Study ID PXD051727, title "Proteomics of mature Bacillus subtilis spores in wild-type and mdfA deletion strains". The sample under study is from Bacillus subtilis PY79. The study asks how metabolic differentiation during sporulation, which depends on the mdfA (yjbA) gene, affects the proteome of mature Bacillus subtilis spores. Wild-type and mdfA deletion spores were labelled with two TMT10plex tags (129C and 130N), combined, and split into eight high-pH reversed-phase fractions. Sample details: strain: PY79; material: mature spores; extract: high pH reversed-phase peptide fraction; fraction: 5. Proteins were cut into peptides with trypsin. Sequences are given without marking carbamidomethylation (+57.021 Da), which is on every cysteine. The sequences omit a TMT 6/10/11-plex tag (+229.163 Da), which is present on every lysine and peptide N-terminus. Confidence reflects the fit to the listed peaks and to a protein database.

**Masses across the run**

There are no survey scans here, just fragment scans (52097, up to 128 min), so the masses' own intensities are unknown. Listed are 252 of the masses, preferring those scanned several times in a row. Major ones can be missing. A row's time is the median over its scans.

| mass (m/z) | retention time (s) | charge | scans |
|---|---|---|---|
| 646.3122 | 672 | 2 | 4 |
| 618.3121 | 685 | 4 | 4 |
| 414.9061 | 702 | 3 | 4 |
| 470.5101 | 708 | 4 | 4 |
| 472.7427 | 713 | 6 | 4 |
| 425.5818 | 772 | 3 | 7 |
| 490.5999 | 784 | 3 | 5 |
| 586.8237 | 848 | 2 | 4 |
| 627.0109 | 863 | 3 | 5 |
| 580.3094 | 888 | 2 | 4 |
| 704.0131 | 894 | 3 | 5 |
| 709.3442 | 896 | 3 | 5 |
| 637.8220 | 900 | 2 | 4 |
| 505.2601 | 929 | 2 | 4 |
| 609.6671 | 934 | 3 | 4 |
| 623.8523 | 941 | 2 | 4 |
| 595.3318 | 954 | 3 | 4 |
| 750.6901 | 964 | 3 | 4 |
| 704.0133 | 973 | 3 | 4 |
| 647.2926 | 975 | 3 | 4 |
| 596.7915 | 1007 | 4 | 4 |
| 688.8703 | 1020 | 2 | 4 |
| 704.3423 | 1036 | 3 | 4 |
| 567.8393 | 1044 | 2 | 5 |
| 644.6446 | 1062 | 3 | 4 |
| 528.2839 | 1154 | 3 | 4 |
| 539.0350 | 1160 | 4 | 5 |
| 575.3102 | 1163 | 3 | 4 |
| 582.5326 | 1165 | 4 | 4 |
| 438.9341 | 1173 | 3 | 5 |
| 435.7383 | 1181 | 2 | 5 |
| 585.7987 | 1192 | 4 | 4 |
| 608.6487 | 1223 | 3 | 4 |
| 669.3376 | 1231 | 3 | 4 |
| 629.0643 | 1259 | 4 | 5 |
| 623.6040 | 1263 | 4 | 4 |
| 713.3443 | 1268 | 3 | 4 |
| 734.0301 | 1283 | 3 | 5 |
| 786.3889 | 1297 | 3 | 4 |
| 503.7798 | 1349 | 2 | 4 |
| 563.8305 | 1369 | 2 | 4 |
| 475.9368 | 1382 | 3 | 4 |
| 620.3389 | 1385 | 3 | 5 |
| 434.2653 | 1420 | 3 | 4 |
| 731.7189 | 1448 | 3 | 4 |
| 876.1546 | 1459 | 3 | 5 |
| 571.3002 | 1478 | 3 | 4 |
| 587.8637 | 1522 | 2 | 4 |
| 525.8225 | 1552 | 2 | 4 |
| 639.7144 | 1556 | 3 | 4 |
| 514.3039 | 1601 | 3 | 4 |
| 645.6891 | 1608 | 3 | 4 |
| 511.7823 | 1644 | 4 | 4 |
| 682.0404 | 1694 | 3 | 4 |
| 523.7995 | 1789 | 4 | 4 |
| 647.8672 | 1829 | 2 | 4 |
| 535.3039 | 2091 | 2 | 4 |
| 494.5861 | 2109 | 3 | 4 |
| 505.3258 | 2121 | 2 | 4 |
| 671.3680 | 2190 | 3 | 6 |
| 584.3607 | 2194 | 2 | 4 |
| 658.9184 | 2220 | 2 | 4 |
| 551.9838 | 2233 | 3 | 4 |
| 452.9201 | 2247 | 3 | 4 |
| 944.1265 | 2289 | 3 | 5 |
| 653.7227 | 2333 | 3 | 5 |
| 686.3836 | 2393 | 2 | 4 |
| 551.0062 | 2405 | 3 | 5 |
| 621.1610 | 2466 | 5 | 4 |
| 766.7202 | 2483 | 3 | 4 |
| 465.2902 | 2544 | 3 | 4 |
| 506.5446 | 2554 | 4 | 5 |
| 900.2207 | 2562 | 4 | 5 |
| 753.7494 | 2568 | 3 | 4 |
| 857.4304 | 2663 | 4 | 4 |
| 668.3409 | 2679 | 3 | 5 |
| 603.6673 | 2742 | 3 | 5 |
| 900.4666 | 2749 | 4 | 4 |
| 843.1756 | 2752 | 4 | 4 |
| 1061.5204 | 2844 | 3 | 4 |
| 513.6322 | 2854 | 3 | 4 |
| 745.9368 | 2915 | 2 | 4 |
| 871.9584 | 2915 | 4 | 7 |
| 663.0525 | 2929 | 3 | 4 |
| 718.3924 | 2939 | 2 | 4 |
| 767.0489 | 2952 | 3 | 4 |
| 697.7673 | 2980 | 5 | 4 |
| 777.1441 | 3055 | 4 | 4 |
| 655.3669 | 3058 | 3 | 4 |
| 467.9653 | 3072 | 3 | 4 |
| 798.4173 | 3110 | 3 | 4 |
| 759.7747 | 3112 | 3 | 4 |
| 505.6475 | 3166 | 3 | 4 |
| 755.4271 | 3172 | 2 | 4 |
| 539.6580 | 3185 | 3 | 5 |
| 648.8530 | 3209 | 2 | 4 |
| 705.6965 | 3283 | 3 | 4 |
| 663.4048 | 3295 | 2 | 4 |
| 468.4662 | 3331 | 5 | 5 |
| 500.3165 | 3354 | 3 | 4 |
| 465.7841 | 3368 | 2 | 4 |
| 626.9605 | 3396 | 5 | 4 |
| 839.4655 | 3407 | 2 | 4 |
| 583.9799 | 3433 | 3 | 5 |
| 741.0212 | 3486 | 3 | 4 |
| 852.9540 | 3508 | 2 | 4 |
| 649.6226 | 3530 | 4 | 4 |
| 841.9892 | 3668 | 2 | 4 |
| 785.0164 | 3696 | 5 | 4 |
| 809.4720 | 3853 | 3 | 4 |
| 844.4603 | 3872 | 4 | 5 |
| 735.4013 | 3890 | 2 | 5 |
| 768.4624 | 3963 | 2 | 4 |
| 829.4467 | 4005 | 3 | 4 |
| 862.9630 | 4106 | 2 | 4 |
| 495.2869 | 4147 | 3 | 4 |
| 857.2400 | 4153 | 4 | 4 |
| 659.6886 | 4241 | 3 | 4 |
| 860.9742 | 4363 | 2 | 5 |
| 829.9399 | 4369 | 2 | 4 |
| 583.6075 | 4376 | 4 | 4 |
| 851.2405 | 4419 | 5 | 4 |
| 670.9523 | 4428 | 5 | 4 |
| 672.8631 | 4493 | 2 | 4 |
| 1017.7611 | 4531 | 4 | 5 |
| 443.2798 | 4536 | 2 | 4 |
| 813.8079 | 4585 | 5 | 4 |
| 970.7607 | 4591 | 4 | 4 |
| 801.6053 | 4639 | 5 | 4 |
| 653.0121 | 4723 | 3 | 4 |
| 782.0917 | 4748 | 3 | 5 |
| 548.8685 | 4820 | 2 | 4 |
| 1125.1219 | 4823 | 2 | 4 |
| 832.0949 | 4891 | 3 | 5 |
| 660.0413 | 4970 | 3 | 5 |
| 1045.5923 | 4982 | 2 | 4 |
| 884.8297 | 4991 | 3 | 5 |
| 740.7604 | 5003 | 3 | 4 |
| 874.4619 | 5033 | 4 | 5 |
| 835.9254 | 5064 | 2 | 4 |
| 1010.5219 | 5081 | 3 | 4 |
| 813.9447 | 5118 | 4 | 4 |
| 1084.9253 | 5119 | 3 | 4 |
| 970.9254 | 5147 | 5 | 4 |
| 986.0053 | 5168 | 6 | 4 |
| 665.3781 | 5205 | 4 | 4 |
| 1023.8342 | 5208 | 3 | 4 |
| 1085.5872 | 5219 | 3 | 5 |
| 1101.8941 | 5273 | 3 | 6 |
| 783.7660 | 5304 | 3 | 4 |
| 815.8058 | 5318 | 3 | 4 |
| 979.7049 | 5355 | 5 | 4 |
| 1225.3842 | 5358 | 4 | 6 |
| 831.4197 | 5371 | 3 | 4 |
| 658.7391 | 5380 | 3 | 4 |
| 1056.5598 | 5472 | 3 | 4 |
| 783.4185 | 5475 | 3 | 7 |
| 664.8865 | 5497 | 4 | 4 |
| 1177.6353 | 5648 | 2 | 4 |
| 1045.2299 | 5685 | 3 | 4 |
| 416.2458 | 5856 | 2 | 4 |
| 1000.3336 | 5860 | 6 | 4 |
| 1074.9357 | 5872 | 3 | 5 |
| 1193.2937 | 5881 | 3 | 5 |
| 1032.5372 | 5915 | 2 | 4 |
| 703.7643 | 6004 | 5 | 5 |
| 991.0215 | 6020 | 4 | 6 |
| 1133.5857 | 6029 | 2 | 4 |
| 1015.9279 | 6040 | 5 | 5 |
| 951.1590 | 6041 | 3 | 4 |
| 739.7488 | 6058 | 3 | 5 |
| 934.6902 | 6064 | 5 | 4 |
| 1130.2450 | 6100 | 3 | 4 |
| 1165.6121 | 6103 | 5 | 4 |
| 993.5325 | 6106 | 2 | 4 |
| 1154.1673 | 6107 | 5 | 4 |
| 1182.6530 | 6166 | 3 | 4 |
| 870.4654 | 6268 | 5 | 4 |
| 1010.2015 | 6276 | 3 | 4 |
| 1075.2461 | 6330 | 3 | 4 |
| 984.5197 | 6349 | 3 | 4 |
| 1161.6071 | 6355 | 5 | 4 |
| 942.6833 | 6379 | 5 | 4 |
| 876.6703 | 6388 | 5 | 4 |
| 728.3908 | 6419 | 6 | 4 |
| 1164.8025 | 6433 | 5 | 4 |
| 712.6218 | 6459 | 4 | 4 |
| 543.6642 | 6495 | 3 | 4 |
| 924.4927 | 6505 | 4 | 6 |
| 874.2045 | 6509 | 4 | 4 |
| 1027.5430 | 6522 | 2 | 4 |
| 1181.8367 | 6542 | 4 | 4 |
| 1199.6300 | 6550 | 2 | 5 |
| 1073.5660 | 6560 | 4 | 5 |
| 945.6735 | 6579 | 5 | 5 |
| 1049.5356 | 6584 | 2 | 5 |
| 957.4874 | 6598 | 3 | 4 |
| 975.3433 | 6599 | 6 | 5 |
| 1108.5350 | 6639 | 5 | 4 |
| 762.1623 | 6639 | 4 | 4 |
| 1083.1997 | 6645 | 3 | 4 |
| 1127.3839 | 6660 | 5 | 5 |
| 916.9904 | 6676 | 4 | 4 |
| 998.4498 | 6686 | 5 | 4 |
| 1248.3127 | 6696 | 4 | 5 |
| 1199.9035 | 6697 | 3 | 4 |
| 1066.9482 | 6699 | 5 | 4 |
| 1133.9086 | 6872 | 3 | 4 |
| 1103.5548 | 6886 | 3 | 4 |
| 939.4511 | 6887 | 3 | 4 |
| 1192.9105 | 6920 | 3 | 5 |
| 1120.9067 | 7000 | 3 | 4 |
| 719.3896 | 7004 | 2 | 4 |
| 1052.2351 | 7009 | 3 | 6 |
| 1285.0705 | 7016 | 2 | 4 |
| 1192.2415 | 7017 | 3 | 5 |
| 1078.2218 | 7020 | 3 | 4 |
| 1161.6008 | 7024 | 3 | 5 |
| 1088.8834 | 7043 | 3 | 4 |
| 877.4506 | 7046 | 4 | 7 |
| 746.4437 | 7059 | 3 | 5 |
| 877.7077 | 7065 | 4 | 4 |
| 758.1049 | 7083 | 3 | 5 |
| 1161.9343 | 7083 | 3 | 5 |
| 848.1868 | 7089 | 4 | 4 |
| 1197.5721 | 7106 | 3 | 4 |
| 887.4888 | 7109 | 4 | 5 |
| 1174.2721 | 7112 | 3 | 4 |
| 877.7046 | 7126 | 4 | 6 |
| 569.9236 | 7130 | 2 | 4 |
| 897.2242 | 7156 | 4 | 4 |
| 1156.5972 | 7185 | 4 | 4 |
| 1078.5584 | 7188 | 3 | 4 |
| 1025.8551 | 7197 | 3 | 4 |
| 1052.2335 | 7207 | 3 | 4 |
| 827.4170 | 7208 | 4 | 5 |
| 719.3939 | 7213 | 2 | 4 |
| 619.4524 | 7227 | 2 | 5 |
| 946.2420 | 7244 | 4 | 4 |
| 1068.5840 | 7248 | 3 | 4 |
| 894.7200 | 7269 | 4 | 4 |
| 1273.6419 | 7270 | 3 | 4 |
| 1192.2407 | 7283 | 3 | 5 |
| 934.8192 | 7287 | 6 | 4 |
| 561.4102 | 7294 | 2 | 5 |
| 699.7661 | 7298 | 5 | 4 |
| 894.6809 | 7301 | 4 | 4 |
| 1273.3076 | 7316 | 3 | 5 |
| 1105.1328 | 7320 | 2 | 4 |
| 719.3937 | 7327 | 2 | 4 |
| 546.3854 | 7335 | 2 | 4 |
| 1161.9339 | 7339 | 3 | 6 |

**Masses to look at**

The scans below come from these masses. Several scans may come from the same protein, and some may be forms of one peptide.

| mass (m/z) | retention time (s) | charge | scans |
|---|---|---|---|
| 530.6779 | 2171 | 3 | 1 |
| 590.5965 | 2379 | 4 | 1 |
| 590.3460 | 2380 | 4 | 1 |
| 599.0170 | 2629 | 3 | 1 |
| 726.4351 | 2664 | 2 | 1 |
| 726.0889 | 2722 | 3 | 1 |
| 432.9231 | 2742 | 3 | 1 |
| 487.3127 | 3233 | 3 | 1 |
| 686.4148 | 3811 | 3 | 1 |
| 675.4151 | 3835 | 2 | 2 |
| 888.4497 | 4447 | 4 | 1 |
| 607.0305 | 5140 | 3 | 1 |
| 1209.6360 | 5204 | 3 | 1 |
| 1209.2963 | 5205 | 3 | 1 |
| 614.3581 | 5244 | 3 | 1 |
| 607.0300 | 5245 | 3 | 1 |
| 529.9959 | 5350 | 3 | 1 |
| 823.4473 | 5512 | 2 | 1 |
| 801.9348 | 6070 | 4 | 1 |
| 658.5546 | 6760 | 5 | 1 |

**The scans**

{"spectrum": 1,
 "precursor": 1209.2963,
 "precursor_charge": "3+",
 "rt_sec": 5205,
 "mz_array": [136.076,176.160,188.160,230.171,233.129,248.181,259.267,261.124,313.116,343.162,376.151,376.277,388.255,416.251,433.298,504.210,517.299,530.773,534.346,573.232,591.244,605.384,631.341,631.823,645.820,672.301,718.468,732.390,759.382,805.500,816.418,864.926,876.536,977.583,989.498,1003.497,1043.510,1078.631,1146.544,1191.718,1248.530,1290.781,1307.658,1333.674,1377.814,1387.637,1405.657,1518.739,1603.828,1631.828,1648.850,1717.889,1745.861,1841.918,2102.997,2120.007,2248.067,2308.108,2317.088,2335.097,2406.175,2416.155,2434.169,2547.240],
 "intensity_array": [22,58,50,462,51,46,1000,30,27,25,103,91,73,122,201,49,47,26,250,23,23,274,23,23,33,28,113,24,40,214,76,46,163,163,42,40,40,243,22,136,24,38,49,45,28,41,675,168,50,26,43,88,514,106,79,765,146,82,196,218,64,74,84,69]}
Explained peaks: 376.277 [y1 +K] | 433.298 [y2 +G] | 534.346 [y3 +T] | 605.384 [y4 +A] | 718.468 [y5 +L] | 805.500 [y6 +S] | 876.536 [y7 +A] | 977.583 [y8 +T] | 1078.631 [y9 +T] | 1191.718 [y10 +I] | 1290.781 [y11 +V] | 1377.814 [y12 +S] | 416.251 [b1 +W] | 517.299 [b2 +T] | 631.341 [b4 +GG] | 530.773 [b8^2] | 645.820 [b10^2 +TE] | 1405.657 [b11 +D] | 1518.739 [b12 +I] | 1631.828 [b13 +L] | 816.418 [b13^2] | 1745.861 [b14 +N] | 1003.497 [b16^2 +PY] | 1043.510 [b8-NH3] | 1387.637 [b11-H2O] | 864.926 [b14-NH3^2] | 2102.997 [b17-H2O] | 388.255 [a1] | 1603.828 [a13] | 233.129 [int PY-CO] | 261.124 [int PY] | 376.151 [int PYD] | 504.210 [int PYDQ] | 591.244 [int PYDQS] | 136.076 [Imm-Y] | 230.171 [intact tag]
Suggested sequence: WTGGESGRTEDILNPYDQSVITTASLATGK [0.99]
From: Putative aldehyde dehydrogenase AldY (aldY, P94358)

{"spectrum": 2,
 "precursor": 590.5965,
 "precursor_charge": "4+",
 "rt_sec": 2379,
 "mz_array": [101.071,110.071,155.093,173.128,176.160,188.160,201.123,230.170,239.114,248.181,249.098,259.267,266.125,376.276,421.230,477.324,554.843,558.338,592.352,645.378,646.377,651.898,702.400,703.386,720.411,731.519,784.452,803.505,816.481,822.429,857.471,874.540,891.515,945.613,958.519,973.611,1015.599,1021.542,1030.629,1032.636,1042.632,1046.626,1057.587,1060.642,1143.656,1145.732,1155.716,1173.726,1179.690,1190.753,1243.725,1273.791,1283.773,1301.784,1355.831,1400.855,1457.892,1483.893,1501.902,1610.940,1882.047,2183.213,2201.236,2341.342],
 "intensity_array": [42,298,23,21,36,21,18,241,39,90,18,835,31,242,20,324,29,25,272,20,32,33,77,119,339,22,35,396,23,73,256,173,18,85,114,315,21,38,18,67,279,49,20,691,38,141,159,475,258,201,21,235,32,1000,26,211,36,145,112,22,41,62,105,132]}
Explained peaks: 376.276 [y1 +K] | 477.324 [y2 +T] | 592.352 [y3 +D] | 720.411 [y4 +Q] | 857.471 [y5 +H] | 958.519 [y6 +T] | 1057.587 [y7 +V] | 803.505 [b3 +TKD] | 874.540 [b4 +A] | 973.611 [b5 +V] | 1060.642 [b6 +S] | 1173.726 [b7 +L] | 1301.784 [b8 +Q] | 1400.855 [b9 +V] | 1501.902 [b10 +T] | 1882.047 [b13 +HQD] | 702.400 [y4-H2O] | 703.386 [y4-NH3] | 1042.632 [b6-H2O] | 1155.716 [b7-H2O] | 1283.773 [b8-H2O] | 1483.893 [b10-H2O] | 945.613 [a5] | 1145.732 [a7] | 1273.791 [a8] | 1179.690 [p^2] | 173.128 [int SL-CO] | 201.123 [int SL] | 239.114 [int TH] | 266.125 [int HQ] | 101.071 [Imm-Q] | 110.071 [Imm-H] | 230.170 [intact tag]
Suggested sequence: TKDAVSLQVTHQDTK picked at isotope +1 [0.99]
From: Spore germination protein KC (gerKC, P49941)

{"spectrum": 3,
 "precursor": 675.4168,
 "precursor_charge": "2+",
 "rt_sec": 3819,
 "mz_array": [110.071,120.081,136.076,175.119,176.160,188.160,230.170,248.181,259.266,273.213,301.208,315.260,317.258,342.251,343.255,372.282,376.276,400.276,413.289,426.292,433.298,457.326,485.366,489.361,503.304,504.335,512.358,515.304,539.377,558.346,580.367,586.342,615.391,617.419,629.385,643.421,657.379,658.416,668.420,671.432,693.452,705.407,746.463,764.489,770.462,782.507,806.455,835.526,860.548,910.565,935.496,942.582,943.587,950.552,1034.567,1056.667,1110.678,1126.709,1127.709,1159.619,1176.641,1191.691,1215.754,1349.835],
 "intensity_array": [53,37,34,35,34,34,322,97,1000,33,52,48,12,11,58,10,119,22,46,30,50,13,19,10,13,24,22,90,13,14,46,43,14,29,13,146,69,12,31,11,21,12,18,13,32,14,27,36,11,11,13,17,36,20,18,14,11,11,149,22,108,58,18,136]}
Explained peaks: 376.276 [y1 +K] | 433.298 [y2 +G] | 580.367 [y3 +F] | 693.452 [y4 +I] | 764.489 [y5 +A] | 835.526 [y6 +A] | 950.552 [y7 +D] | 301.208 [b1 +A] | 400.276 [b2 +V] | 515.304 [b3 +D] | 586.342 [b4 +A] | 657.379 [b5 +A] | 770.462 [b6 +I] | 273.213 [a1] | 372.282 [a2] | 558.346 [a4] | 629.385 [a5] | 120.081 [Imm-F] | 230.170 [intact tag]
Suggested sequence: AVDAAIFGK [0.99]
From: Putative aldehyde dehydrogenase AldY (aldY, P94358)

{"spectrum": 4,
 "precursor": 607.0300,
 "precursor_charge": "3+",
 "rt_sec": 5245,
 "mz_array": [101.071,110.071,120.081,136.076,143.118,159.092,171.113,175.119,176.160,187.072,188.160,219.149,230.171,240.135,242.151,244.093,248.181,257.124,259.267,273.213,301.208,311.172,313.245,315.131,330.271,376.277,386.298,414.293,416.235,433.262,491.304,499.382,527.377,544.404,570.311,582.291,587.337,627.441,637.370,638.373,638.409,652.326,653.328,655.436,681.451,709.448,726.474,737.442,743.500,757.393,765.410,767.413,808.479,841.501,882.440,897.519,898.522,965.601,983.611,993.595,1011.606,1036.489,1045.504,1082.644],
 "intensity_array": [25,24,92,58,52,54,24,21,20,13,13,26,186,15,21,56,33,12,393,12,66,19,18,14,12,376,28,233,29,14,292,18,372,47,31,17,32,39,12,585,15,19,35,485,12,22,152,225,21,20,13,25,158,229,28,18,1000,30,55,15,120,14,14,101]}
Explained peaks: 376.277 [y1 +K] | 491.304 [y2 +D] | 638.373 [y3 +F] | 737.442 [y4 +V] | 808.479 [y5 +A] | 301.208 [b1 +A] | 414.293 [b2 +I] | 527.377 [b3 +L] | 655.436 [b4 +Q] | 726.474 [b5 +A] | 841.501 [b6 +D] | 898.522 [b7 +G] | 1011.606 [b8 +L] | 1082.644 [b9 +A] | 638.409 [b4-NH3] | 709.448 [b5-NH3] | 993.595 [b8-H2O] | 273.213 [a1] | 386.298 [a2] | 499.382 [a3] | 627.441 [a4] | 983.611 [a8] | 143.118 [int GL-CO] | 171.113 [int GL] | 187.072 [int AD] | 242.151 [int LQ] | 244.093 [int ADG] | 315.131 [int QAD] | 101.071 [Imm-Q] | 120.081 [Imm-F] | 230.171 [intact tag]
Suggested sequence: AILQADGLAVFDK [0.99]
From: Spore germination protein KC (gerKC, P49941)

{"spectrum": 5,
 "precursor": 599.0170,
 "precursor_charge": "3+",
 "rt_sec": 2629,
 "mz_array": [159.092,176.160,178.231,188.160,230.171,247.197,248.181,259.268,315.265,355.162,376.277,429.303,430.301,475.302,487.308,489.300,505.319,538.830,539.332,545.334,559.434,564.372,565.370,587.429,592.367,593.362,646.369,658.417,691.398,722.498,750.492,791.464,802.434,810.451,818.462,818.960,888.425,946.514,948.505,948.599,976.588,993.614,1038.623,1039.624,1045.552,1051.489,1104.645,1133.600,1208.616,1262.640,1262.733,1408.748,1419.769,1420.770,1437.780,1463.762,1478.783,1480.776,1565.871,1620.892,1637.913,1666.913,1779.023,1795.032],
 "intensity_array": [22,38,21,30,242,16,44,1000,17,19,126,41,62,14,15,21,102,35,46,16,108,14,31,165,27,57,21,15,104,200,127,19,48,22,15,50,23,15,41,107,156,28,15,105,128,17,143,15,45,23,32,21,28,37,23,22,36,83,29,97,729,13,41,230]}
Explained peaks: 376.277 [y1 +K] | 505.319 [y2 +E] | 691.398 [y3 +W] | 948.505 [y5 +EQ] | 1045.552 [y6 +P] | 1208.616 [y7 +Y] | 587.429 [b1 +K] | 750.492 [b2 +Y] | 976.588 [b4 +PE] | 1104.645 [b5 +Q] | 1419.769 [b7 +WE] | 487.308 [y2-H2O] | 802.434 [y4-NH3] | 559.434 [a1] | 722.498 [a2] | 948.599 [a4] | 1795.032 [p] | 355.162 [int PEQ] | 159.092 [Imm-W] | 230.171 [intact tag] | 1420.770 [b7+i]
Suggested sequence: KYPEQWEK [0.99]
From: Spore germination protein KC (gerKC, P49941)

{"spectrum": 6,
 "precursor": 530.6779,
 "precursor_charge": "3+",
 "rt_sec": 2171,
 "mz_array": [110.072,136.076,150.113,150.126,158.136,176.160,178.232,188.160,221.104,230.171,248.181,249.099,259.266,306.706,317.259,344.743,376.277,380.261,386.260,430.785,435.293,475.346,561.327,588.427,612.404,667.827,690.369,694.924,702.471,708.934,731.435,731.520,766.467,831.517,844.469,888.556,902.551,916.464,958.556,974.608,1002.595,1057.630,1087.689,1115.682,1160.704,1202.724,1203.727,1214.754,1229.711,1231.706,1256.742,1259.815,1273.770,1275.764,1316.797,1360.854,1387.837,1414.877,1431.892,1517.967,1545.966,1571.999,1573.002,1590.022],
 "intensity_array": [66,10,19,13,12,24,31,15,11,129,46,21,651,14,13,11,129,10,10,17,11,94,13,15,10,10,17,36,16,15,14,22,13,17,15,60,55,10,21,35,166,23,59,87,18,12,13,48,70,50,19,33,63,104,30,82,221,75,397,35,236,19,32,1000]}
Explained peaks: 376.277 [y1 +K] | 475.346 [y2 +V] | 588.427 [y3 +I] | 702.471 [y4 +N] | 831.517 [y5 +E] | 902.551 [y6 +A] | 1259.815 [y7 +K] | 344.743 [b2^2 +TK] | 380.261 [b3^2 +A] | 888.556 [b4 +E] | 1002.595 [b5 +N] | 1115.682 [b6 +I] | 1214.754 [b7 +V] | 731.520 [a3] | 974.608 [a5] | 1087.689 [a6] | 1590.022 [p] | 230.171 [intact tag]
Suggested sequence: TKAENIVK [0.99]
From: Spore germination protein KC (gerKC, P49941)

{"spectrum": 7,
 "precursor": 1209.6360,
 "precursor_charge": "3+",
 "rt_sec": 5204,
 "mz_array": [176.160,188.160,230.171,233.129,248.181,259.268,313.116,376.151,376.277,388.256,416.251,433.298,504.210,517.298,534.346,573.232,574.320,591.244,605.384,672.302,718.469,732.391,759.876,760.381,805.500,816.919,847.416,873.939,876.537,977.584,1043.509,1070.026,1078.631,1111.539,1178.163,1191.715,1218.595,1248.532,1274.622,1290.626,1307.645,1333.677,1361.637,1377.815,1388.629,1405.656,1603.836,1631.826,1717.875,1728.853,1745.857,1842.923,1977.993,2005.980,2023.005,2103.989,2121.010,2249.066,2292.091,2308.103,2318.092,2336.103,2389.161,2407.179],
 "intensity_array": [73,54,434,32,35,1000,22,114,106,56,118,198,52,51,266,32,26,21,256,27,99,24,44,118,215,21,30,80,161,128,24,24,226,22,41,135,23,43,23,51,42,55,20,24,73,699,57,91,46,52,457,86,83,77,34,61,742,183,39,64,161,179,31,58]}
Explained peaks: 376.277 [y1 +K] | 433.298 [y2 +G] | 534.346 [y3 +T] | 605.384 [y4 +A] | 718.469 [y5 +L] | 805.500 [y6 +S] | 876.537 [y7 +A] | 977.584 [y8 +T] | 1078.631 [y9 +T] | 1191.715 [y10 +I] | 1377.815 [y12 +SV] | 416.251 [b1 +W] | 517.298 [b2 +T] | 574.320 [b3 +G] | 760.381 [b5 +GE] | 847.416 [b6 +S] | 1290.626 [b10] | 1405.656 [b11 +D] | 759.876 [b12^2 +I] | 1631.826 [b13 +L] | 1745.857 [b14 +N] | 1842.923 [b15 +P] | 2005.980 [b16 +Y] | 2121.010 [b17 +D] | 2249.066 [b18 +Q] | 2336.103 [b19 +S] | 1274.622 [b21^2 +VI] | 1043.509 [b8-NH3] | 1388.629 [b11-NH3] | 1728.853 [b14-NH3] | 2103.989 [b17-NH3] | 2318.092 [b19-H2O] | 388.256 [a1] | 732.391 [a5] | 1603.836 [a13] | 1717.875 [a14] | 1977.993 [a16] | 2308.103 [a19] | 376.151 [int PYD] | 504.210 [int PYDQ] | 591.244 [int PYDQS] | 230.171 [intact tag]
Suggested sequence: WTGGESGRTEDILNPYDQSVITTASLATGK picked at isotope +1 [0.99]
From: Putative aldehyde dehydrogenase AldY (aldY, P94358)

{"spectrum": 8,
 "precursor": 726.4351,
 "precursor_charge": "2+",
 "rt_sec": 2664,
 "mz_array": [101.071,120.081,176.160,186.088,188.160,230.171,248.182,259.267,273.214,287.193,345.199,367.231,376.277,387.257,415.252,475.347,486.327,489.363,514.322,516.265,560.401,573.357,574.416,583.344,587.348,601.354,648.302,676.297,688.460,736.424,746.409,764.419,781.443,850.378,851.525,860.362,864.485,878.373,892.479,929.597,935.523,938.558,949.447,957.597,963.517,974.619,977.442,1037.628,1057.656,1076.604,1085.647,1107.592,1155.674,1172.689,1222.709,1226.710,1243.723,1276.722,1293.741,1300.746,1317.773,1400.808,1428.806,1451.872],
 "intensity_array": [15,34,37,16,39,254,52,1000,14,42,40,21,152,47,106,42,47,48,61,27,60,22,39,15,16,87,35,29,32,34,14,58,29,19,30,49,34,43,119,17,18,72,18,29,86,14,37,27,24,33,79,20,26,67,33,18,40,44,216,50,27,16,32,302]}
Explained peaks: 376.277 [y1 +K] | 489.363 [y2 +L] | 560.401 [y3 +A] | 688.460 [y4 +Q] | 851.525 [y5 +Y] | 938.558 [y6 +S] | 1037.628 [y7 +V] | 583.344 [y8^2 +Q] | 287.193 [b1 +G] | 415.252 [b2 +Q] | 514.322 [b3 +V] | 601.354 [b4 +S] | 764.419 [b5 +Y] | 892.479 [b6 +Q] | 963.517 [b7 +A] | 1076.604 [b8 +L] | 746.409 [b5-H2O] | 387.257 [a2] | 486.327 [a3] | 573.357 [a4] | 736.424 [a5] | 864.485 [a6] | 935.523 [a7] | 1451.872 [p] | 101.071 [Imm-Q] | 230.171 [intact tag]
Suggested sequence: GQVSYQALK [0.99]
From: ABC transporter ATP-binding protein YxdL (yxdL, P42423)

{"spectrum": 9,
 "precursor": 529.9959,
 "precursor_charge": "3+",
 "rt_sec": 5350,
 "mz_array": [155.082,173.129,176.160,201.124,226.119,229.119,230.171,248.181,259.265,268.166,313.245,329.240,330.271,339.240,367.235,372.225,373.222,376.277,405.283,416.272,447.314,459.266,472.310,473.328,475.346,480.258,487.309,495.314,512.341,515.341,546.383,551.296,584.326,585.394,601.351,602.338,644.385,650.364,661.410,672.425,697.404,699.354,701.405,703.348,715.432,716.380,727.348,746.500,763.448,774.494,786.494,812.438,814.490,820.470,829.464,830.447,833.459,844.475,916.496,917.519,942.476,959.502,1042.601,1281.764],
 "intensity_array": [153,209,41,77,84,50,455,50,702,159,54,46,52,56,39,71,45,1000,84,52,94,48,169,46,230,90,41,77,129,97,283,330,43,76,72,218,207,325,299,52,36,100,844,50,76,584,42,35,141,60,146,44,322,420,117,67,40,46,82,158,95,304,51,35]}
Explained peaks: 376.277 [y1 +K] | 475.346 [y2 +V] | 546.383 [y3 +A] | 661.410 [y4 +D] | 774.494 [y5 +I] | 329.240 [b1 +V] | 416.272 [b2 +S] | 515.341 [b3 +V] | 644.385 [b4 +E] | 701.405 [b5 +G] | 814.490 [b6 +I] | 1042.601 [b8 +ID] | 786.494 [a6] | 230.171 [intact tag]
Suggested sequence: VSVEGIIDAVK [0.99]
From: Spore germination protein KC (gerKC, P49941)

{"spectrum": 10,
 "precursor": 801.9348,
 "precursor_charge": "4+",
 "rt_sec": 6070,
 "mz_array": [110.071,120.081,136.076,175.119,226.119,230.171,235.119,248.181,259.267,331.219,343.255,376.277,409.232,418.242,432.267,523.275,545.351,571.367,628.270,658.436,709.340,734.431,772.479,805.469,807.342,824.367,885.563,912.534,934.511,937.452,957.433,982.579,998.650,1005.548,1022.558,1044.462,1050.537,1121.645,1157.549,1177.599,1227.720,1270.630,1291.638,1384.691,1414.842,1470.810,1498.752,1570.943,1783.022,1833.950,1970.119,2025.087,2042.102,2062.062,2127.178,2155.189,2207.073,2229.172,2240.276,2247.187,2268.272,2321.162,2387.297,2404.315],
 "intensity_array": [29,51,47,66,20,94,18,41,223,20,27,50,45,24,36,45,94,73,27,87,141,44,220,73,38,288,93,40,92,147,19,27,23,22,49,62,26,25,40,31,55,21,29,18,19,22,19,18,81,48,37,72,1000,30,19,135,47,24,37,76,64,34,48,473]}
Explained peaks: 175.119 [y1 +R] | 409.232 [y3 +PH] | 523.275 [y4 +N] | 709.340 [y6 +GE] | 824.367 [y7 +N(deam)] | 937.452 [y8 +I] | 1050.537 [y9 +L] | 2207.073 [y20] | 331.219 [b1 +T] | 432.267 [b2 +T] | 545.351 [b3 +L] | 658.436 [b4 +L] | 772.479 [b5 +N] | 885.563 [b6 +I] | 998.650 [b7 +I] | 1414.842 [b11] | 1570.943 [b12 +R] | 1783.022 [b14 +PD] | 2042.102 [b17 +SGD] | 2155.189 [b18 +I] | 2268.272 [b19 +L] | 807.342 [y7-NH3] | 2025.087 [b17-NH3] | 2240.276 [a19] | 235.119 [int PH] | 110.071 [Imm-H] | 230.171 [intact tag]
Suggested sequence: TTLLNIISTIDRPDSGDILIN(deam)GENPHR [0.99]
From: ABC transporter ATP-binding protein YxdL (yxdL, P42423)

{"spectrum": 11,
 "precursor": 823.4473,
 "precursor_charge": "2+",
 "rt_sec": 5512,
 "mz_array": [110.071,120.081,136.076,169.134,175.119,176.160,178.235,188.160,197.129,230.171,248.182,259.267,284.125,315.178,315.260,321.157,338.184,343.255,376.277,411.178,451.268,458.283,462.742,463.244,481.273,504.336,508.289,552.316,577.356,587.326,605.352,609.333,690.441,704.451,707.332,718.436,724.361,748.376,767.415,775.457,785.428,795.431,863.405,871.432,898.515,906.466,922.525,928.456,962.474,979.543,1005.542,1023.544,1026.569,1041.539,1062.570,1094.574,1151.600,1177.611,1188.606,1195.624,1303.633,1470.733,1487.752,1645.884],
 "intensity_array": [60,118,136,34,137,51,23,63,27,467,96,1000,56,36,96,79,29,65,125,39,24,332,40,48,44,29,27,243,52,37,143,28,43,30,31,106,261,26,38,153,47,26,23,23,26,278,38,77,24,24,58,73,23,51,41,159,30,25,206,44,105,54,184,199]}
Explained peaks: 175.119 [y1 +R] | 338.184 [y2 +Y] | 451.268 [y3 +I] | 552.316 [y4 +T] | 724.361 [y6 +GD] | 871.432 [y7 +F] | 928.456 [y8 +G] | 1041.539 [y9 +I] | 1188.606 [y10 +F] | 1303.633 [y11 +D] | 343.255 [b1 +I] | 458.283 [b2 +D] | 605.352 [b3 +F] | 718.436 [b4 +I] | 775.457 [b5 +G] | 922.525 [b6 +F] | 979.543 [b7 +G] | 1094.574 [b8 +D] | 1195.624 [b9 +T] | 321.157 [y2-NH3] | 707.332 [y6-NH3] | 1177.611 [b9-H2O] | 315.260 [a1] | 577.356 [a3] | 690.441 [a4] | 1645.884 [p] | 120.081 [Imm-F] | 136.076 [Imm-Y] | 230.171 [intact tag]
Suggested sequence: IDFIGFGDTIYR [0.99]
From: Spore germination protein KC (gerKC, P49941)

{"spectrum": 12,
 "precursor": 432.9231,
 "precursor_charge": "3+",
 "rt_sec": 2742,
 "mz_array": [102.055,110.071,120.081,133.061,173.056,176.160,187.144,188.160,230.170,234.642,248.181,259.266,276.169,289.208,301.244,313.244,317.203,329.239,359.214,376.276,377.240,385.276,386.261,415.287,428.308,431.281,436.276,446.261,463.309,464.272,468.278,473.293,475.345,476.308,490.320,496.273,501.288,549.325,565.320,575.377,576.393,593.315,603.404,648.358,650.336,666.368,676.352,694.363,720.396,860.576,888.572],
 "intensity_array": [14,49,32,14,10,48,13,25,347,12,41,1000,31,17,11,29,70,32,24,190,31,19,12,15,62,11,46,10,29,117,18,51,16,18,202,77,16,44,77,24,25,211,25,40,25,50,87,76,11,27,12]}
Explained peaks: 376.276 [y1 +K] | 490.320 [y2 +N] | 603.404 [y3 +L] | 317.203 [b1 +S] | 464.272 [b2 +F] | 593.315 [b3 +E] | 694.363 [b4 +T] | 473.293 [y2-NH3] | 446.261 [b2-H2O] | 676.352 [b4-H2O] | 289.208 [a1] | 436.276 [a2] | 565.320 [a3] | 666.368 [a4] | 102.055 [Imm-E] | 120.081 [Imm-F] | 230.170 [intact tag]
Suggested sequence: SFETLNK [0.95]
From: Putative aldehyde dehydrogenase AldY (aldY, P94358)

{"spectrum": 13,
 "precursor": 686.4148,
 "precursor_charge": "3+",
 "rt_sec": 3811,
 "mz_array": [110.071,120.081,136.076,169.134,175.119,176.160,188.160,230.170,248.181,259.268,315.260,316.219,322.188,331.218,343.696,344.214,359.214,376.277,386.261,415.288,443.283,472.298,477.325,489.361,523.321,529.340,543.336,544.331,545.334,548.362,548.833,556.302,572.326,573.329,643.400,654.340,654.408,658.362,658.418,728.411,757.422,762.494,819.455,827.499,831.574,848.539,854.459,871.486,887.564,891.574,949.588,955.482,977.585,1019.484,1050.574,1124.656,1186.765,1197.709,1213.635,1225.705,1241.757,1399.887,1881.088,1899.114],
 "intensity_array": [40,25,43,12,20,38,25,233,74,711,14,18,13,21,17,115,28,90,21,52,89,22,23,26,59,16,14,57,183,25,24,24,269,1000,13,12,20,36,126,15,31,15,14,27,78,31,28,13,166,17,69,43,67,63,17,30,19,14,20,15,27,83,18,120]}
Explained peaks: 376.277 [y1 +K] | 489.361 [y2 +L] | 891.574 [y6] | 1186.765 [y9 +PVV] | 1399.887 [y11 +GR] | 359.214 [b1 +E] | 472.298 [b2 +L] | 543.336 [b3 +A] | 658.362 [b4 +N(deam)] | 871.486 [b6 +GR] | 728.411 [b12^2] | 854.459 [b6-NH3] | 1050.574 [b8-NH3] | 331.218 [a1] | 230.170 [intact tag]
Suggested sequence: ELAN(deam)GRPVVTTSLLK [0.90]
From: tRNA modification GTPase MnmE (mnmE, P25811)

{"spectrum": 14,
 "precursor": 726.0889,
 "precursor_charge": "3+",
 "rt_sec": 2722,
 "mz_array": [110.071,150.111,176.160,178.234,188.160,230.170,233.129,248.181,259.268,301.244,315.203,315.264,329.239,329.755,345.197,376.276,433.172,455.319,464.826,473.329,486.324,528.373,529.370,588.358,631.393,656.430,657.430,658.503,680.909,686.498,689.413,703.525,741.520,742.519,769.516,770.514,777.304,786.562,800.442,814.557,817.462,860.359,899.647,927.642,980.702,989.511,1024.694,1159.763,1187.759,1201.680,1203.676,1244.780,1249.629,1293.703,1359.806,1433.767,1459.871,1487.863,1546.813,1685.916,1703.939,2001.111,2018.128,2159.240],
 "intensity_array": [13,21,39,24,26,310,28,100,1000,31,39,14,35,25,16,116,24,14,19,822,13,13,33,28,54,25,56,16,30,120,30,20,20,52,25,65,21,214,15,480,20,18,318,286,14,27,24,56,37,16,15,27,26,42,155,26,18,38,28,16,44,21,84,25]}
Explained peaks: 376.276 [y1 +K] | 473.329 [y2 +P] | 588.358 [y3 +D] | 817.462 [y5 +QT] | 989.511 [y7 +GD] | 1249.629 [y9 +PY] | 329.239 [b1 +V] | 686.498 [b2 +K] | 814.557 [b3 +Q] | 927.642 [b4 +L] | 1024.694 [b5 +P] | 1187.759 [b6 +Y] | 1244.780 [b7 +G] | 1359.806 [b8 +D] | 1487.863 [b9 +Q] | 1703.939 [b11 +TD] | 800.442 [y5-NH3] | 455.319 [b4-H2O^2] | 1685.916 [b11-H2O] | 301.244 [a1] | 658.503 [a2] | 786.562 [a3] | 899.647 [a4] | 1159.763 [a6] | 1459.871 [a9] | 433.172 [int PYGD] | 486.324 [int KQ] | 230.170 [intact tag]
Suggested sequence: VKQLPYGDQTDPK [0.99]
From: Putative aldehyde dehydrogenase AldY (aldY, P94358)

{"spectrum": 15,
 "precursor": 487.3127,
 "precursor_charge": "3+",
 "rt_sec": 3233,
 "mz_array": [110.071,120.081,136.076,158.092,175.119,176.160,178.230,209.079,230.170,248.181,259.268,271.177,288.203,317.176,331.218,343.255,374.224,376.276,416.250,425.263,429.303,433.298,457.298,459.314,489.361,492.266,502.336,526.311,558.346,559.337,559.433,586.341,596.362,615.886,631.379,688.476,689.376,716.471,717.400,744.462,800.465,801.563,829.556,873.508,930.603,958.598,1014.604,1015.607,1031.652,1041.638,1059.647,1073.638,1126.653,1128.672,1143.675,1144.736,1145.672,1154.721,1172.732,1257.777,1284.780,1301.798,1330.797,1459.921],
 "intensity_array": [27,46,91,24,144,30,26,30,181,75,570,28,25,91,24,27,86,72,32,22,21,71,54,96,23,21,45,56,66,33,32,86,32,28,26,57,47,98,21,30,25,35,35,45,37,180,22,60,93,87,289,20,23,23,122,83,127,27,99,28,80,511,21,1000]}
Explained peaks: 175.119 [y1 +R] | 288.203 [y2 +L] | 502.336 [y4 +TL] | 631.379 [y5 +E] | 744.462 [y6 +I] | 873.508 [y7 +E] | 716.471 [b2 +KE] | 829.556 [b3 +I] | 958.598 [b4 +E] | 1059.647 [b5 +T] | 1172.732 [b6 +L] | 158.092 [y1-NH3] | 271.177 [y2-NH3] | 1041.638 [b5-H2O] | 1154.721 [b6-H2O] | 559.433 [a1] | 688.476 [a2] | 801.563 [a3] | 930.603 [a4] | 1031.652 [a5] | 1144.736 [a6] | 1459.921 [p] | 230.170 [intact tag]
Suggested sequence: KEIETLLR [0.99]
From: tRNA modification GTPase MnmE (mnmE, P25811)

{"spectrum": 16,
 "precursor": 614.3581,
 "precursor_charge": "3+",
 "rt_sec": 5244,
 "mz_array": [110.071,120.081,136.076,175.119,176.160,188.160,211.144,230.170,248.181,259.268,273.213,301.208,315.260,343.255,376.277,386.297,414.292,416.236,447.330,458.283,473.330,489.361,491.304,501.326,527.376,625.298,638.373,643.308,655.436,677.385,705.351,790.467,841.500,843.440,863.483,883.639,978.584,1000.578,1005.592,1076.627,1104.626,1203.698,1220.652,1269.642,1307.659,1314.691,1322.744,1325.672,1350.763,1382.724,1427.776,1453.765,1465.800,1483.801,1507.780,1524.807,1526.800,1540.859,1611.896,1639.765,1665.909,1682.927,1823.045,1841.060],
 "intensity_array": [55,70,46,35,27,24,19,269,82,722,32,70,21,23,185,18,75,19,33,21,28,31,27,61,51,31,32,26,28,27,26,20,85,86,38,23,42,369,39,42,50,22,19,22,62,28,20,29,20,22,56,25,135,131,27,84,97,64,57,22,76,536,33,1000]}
Relative to scan 4, this peptide measures about 21.98 Da heavier. The peaks in common include that scan's b1, b2, b3, b4, y1, y2 and y3. Shifted by that mass: that scan's b6 to 863.483, b9 to 1104.626.
Explained peaks: 376.277 [y1 +K] | 491.304 [y2 +D] | 638.373 [y3 +F] | 978.584 [y7] | 1314.691 [y10 +QAD(na)] | 1427.776 [y11 +L] | 1540.859 [y12 +I] | 301.208 [b1 +A] | 414.292 [b2 +I] | 527.376 [b3 +L] | 655.436 [b4 +Q] | 863.483 [b6 +AD(na)] | 1104.626 [b9 +GLA] | 1203.698 [b10 +V] | 1350.763 [b11 +F] | 1465.800 [b12 +D] | 790.467 [y5-H2O] | 273.213 [a1] | 386.297 [a2] | 1076.627 [a9] | 1841.060 [p] | 120.081 [Imm-F] | 230.170 [intact tag]
Suggested sequence: AILQADGLAVFDK with a sodium ion in place of a proton (+21.982 Da); the site is not settled [0.90]
From: Spore germination protein KC (gerKC, P49941)

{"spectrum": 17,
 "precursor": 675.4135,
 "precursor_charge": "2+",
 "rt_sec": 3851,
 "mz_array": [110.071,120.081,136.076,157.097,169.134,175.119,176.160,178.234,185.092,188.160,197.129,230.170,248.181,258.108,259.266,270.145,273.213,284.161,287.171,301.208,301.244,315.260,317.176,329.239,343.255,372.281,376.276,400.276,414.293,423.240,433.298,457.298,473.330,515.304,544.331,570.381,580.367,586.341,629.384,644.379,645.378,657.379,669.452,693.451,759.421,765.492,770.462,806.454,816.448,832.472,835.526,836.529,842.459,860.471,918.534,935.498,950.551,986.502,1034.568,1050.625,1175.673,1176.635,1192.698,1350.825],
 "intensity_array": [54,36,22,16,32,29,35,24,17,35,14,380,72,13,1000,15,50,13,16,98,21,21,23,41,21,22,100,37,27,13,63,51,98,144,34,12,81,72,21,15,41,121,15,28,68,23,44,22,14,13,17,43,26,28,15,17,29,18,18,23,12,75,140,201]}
Same precursor as scan 3. Shared peaks include scan 3's b5, b6, y1, y2, y3, y4, y6 and y7.
Explained peaks: 376.276 [y1 +K] | 433.298 [y2 +G] | 580.367 [y3 +F] | 693.451 [y4 +I] | 835.526 [y6 +AA] | 950.551 [y7 +D] | 301.208 [b1 +A] | 400.276 [b2 +V] | 515.304 [b3 +D] | 586.341 [b4 +A] | 657.379 [b5 +A] | 770.462 [b6 +I] | 273.213 [a1] | 372.281 [a2] | 629.384 [a5] | 258.108 [int DAA] | 120.081 [Imm-F] | 230.170 [intact tag]
Suggested sequence: AVDAAIFGK [0.99]
From: Putative aldehyde dehydrogenase AldY (aldY, P94358)

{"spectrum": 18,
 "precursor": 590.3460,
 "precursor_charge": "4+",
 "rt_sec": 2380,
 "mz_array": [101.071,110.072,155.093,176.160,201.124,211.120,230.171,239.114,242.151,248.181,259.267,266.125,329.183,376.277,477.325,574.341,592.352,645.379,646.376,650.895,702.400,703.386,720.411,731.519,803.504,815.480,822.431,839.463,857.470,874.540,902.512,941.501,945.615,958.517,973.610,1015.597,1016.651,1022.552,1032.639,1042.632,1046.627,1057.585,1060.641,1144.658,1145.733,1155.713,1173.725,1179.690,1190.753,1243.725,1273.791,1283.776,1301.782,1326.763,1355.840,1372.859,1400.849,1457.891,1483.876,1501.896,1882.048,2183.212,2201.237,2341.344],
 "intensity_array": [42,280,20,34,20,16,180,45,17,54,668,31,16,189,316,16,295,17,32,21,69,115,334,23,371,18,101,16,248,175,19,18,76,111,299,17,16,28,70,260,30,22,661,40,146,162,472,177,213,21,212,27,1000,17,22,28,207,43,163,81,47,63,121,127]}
Explained peaks: 376.277 [y1 +K] | 477.325 [y2 +T] | 592.352 [y3 +D] | 720.411 [y4 +Q] | 857.470 [y5 +H] | 958.517 [y6 +T] | 1057.585 [y7 +V] | 803.504 [b3 +TKD] | 874.540 [b4 +A] | 973.610 [b5 +V] | 1060.641 [b6 +S] | 1173.725 [b7 +L] | 1301.782 [b8 +Q] | 1400.849 [b9 +V] | 1501.896 [b10 +T] | 1882.048 [b13 +HQD] | 574.341 [y3-H2O] | 702.400 [y4-H2O] | 703.386 [y4-NH3] | 839.463 [y5-H2O] | 1042.632 [b6-H2O] | 1155.713 [b7-H2O] | 1283.776 [b8-H2O] | 945.615 [a5] | 1145.733 [a7] | 1273.791 [a8] | 1372.859 [a9] | 1179.690 [p^2] | 201.124 [int SL] | 211.120 [int TH-CO] | 239.114 [int TH] | 242.151 [int LQ] | 266.125 [int HQ] | 329.183 [int SLQ] | 101.071 [Imm-Q] | 110.072 [Imm-H] | 230.171 [intact tag]
Suggested sequence: TKDAVSLQVTHQDTK [0.99]
From: Spore germination protein KC (gerKC, P49941)

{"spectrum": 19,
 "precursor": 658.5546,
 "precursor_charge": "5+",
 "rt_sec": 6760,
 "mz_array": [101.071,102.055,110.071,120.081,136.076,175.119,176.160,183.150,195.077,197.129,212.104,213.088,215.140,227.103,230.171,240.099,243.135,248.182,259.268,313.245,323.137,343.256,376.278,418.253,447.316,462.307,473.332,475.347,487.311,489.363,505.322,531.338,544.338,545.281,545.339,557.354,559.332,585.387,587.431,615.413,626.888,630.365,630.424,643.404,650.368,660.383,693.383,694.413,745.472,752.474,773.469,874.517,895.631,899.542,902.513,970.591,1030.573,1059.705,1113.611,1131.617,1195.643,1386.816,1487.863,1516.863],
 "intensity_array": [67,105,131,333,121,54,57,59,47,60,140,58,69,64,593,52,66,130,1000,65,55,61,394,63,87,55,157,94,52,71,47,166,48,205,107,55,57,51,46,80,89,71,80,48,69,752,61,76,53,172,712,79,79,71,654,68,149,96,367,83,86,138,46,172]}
Explained peaks: 376.278 [y1 +K] | 418.253 [b2 +ST] | 531.338 [b3 +I] | 660.383 [b4 +E] | 773.469 [b5 +L] | 902.513 [b6 +E] | 1030.573 [b7 +Q] | 1131.617 [b8 +T] | 1113.611 [b8-H2O] | 745.472 [a5] | 874.517 [a6] | 101.071 [Imm-Q] | 102.055 [Imm-E] | 120.081 [Imm-F] | 136.076 [Imm-Y] | 230.171 [intact tag]
Suggested sequence: STIELEQTIAILDEAMTYTGELGGFK [0.90]
From: a variant or close relative of Putative aldehyde dehydrogenase AldY (aldY, P94358)

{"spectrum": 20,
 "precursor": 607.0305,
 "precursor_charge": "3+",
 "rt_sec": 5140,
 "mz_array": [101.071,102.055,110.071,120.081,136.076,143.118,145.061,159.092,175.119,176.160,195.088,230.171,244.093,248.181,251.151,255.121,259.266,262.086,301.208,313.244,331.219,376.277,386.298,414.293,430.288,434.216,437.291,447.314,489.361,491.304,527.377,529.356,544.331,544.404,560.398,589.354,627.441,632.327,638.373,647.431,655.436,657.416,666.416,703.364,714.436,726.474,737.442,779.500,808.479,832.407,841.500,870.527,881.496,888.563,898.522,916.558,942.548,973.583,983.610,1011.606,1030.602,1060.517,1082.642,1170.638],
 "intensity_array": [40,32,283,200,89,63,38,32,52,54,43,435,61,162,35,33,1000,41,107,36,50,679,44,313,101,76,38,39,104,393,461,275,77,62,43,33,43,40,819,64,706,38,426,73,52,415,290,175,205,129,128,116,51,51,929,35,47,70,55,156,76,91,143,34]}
The same precursor as scan 4, but 2 min earlier. The peaks in common include scan 4's b7, b8, b9, y1, y2, y3, y4 and y5.
Explained peaks: 376.277 [y1 +K] | 491.304 [y2 +D] | 638.373 [y3 +F] | 737.442 [y4 +V] | 808.479 [y5 +A] | 301.208 [b1 +A] | 414.293 [b2 +I] | 527.377 [b3 +L] | 655.436 [b4 +Q] | 726.474 [b5 +A] | 841.500 [b6 +D] | 898.522 [b7 +G] | 1011.606 [b8 +L] | 1082.642 [b9 +A] | 881.496 [b7-NH3] | 386.298 [a2] | 627.441 [a4] | 870.527 [a7] | 983.610 [a8] | 244.093 [int ADG] | 101.071 [Imm-Q] | 120.081 [Imm-F] | 230.171 [intact tag]
Suggested sequence: AILQADGLAVFDK [0.99]
From: Spore germination protein KC (gerKC, P49941)

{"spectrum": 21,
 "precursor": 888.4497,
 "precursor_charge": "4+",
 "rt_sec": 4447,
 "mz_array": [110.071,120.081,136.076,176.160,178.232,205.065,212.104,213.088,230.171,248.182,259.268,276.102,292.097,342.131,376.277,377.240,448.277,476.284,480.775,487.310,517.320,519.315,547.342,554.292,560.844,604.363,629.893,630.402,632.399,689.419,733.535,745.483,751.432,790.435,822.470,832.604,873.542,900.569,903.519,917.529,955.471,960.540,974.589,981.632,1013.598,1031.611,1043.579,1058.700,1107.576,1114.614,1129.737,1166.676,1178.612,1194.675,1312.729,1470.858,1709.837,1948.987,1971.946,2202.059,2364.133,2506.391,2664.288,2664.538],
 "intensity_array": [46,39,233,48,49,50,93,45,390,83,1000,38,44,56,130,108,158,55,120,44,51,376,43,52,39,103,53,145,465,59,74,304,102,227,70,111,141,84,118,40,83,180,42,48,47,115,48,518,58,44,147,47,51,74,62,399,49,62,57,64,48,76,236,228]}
Explained peaks: 376.277 [y1 +K] | 547.342 [y3 +GN] | 604.363 [y4 +G] | 751.432 [y5 +F] | 822.470 [y6 +A] | 377.240 [b1 +F] | 448.277 [b2 +A] | 689.419 [b4 +LQ] | 917.529 [b6 +ID] | 1043.579 [b8-H2O] | 1971.946 [b16-H2O] | 110.071 [Imm-H] | 120.081 [Imm-F] | 230.171 [intact tag]
Suggested sequence: FALQIDSGM(ox)THVNDQSVNDSPNIAFGGNK [0.90]
From: Putative aldehyde dehydrogenase AldY (aldY, P94358)

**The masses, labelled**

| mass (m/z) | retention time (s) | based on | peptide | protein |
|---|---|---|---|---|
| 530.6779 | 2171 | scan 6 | TKAENIVK | gerKC |
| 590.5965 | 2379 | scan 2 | TKDAVSLQVTHQDTK picked at isotope +1 | gerKC |
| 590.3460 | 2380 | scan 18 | TKDAVSLQVTHQDTK | gerKC |
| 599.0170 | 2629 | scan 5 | KYPEQWEK | gerKC |
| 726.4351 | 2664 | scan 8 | GQVSYQALK | yxdL |
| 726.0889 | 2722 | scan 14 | VKQLPYGDQTDPK | aldY |
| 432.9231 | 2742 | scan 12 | SFETLNK | aldY |
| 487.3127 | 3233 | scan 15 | KEIETLLR | mnmE |
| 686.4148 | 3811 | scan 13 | ELAN(deam)GRPVVTTSLLK | mnmE |
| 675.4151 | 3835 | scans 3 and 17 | AVDAAIFGK | aldY |
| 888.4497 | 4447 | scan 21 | FALQIDSGM(ox)THVNDQSVNDSPNIAFGGNK | aldY |
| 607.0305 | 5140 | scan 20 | AILQADGLAVFDK | gerKC |
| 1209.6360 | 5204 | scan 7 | WTGGESGRTEDILNPYDQSVITTASLATGK picked at isotope +1 | aldY |
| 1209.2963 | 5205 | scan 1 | WTGGESGRTEDILNPYDQSVITTASLATGK | aldY |
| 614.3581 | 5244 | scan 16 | AILQADGLAVFDK, carrying a sodium ion in place of a proton (+21.982 Da) at an undetermined site | gerKC |
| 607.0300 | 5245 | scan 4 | AILQADGLAVFDK | gerKC |
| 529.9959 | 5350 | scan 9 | VSVEGIIDAVK | gerKC |
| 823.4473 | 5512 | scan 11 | IDFIGFGDTIYR | gerKC |
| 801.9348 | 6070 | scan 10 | TTLLNIISTIDRPDSGDILIN(deam)GENPHR | yxdL |
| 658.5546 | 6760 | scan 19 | STIELEQTIAILDEAMTYTGELGGFK | a variant or close relative of aldY |

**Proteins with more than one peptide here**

- Scans 1, 3, 7, 12, 14, 17, 19 and 21: 6 peptides of Putative aldehyde dehydrogenase AldY (aldY, P94358) or of its close relatives.
- Scans 2, 4, 5, 6, 9, 11, 16, 18 and 20: 6 peptides of Spore germination protein KC (gerKC, P49941). These scans cover residues 143-150, 223-235, 270-284, 300-310 and 348-367 of its 407 residues.
- Scans 8 and 10: 2 peptides of ABC transporter ATP-binding protein YxdL (yxdL, P42423). These scans cover residues 16-24 and 47-73 of its 257 residues.
- Scans 13 and 15: 2 peptides of tRNA modification GTPase MnmE (mnmE, P25811). These scans cover residues 203-210 and 350-364 of its 459 residues.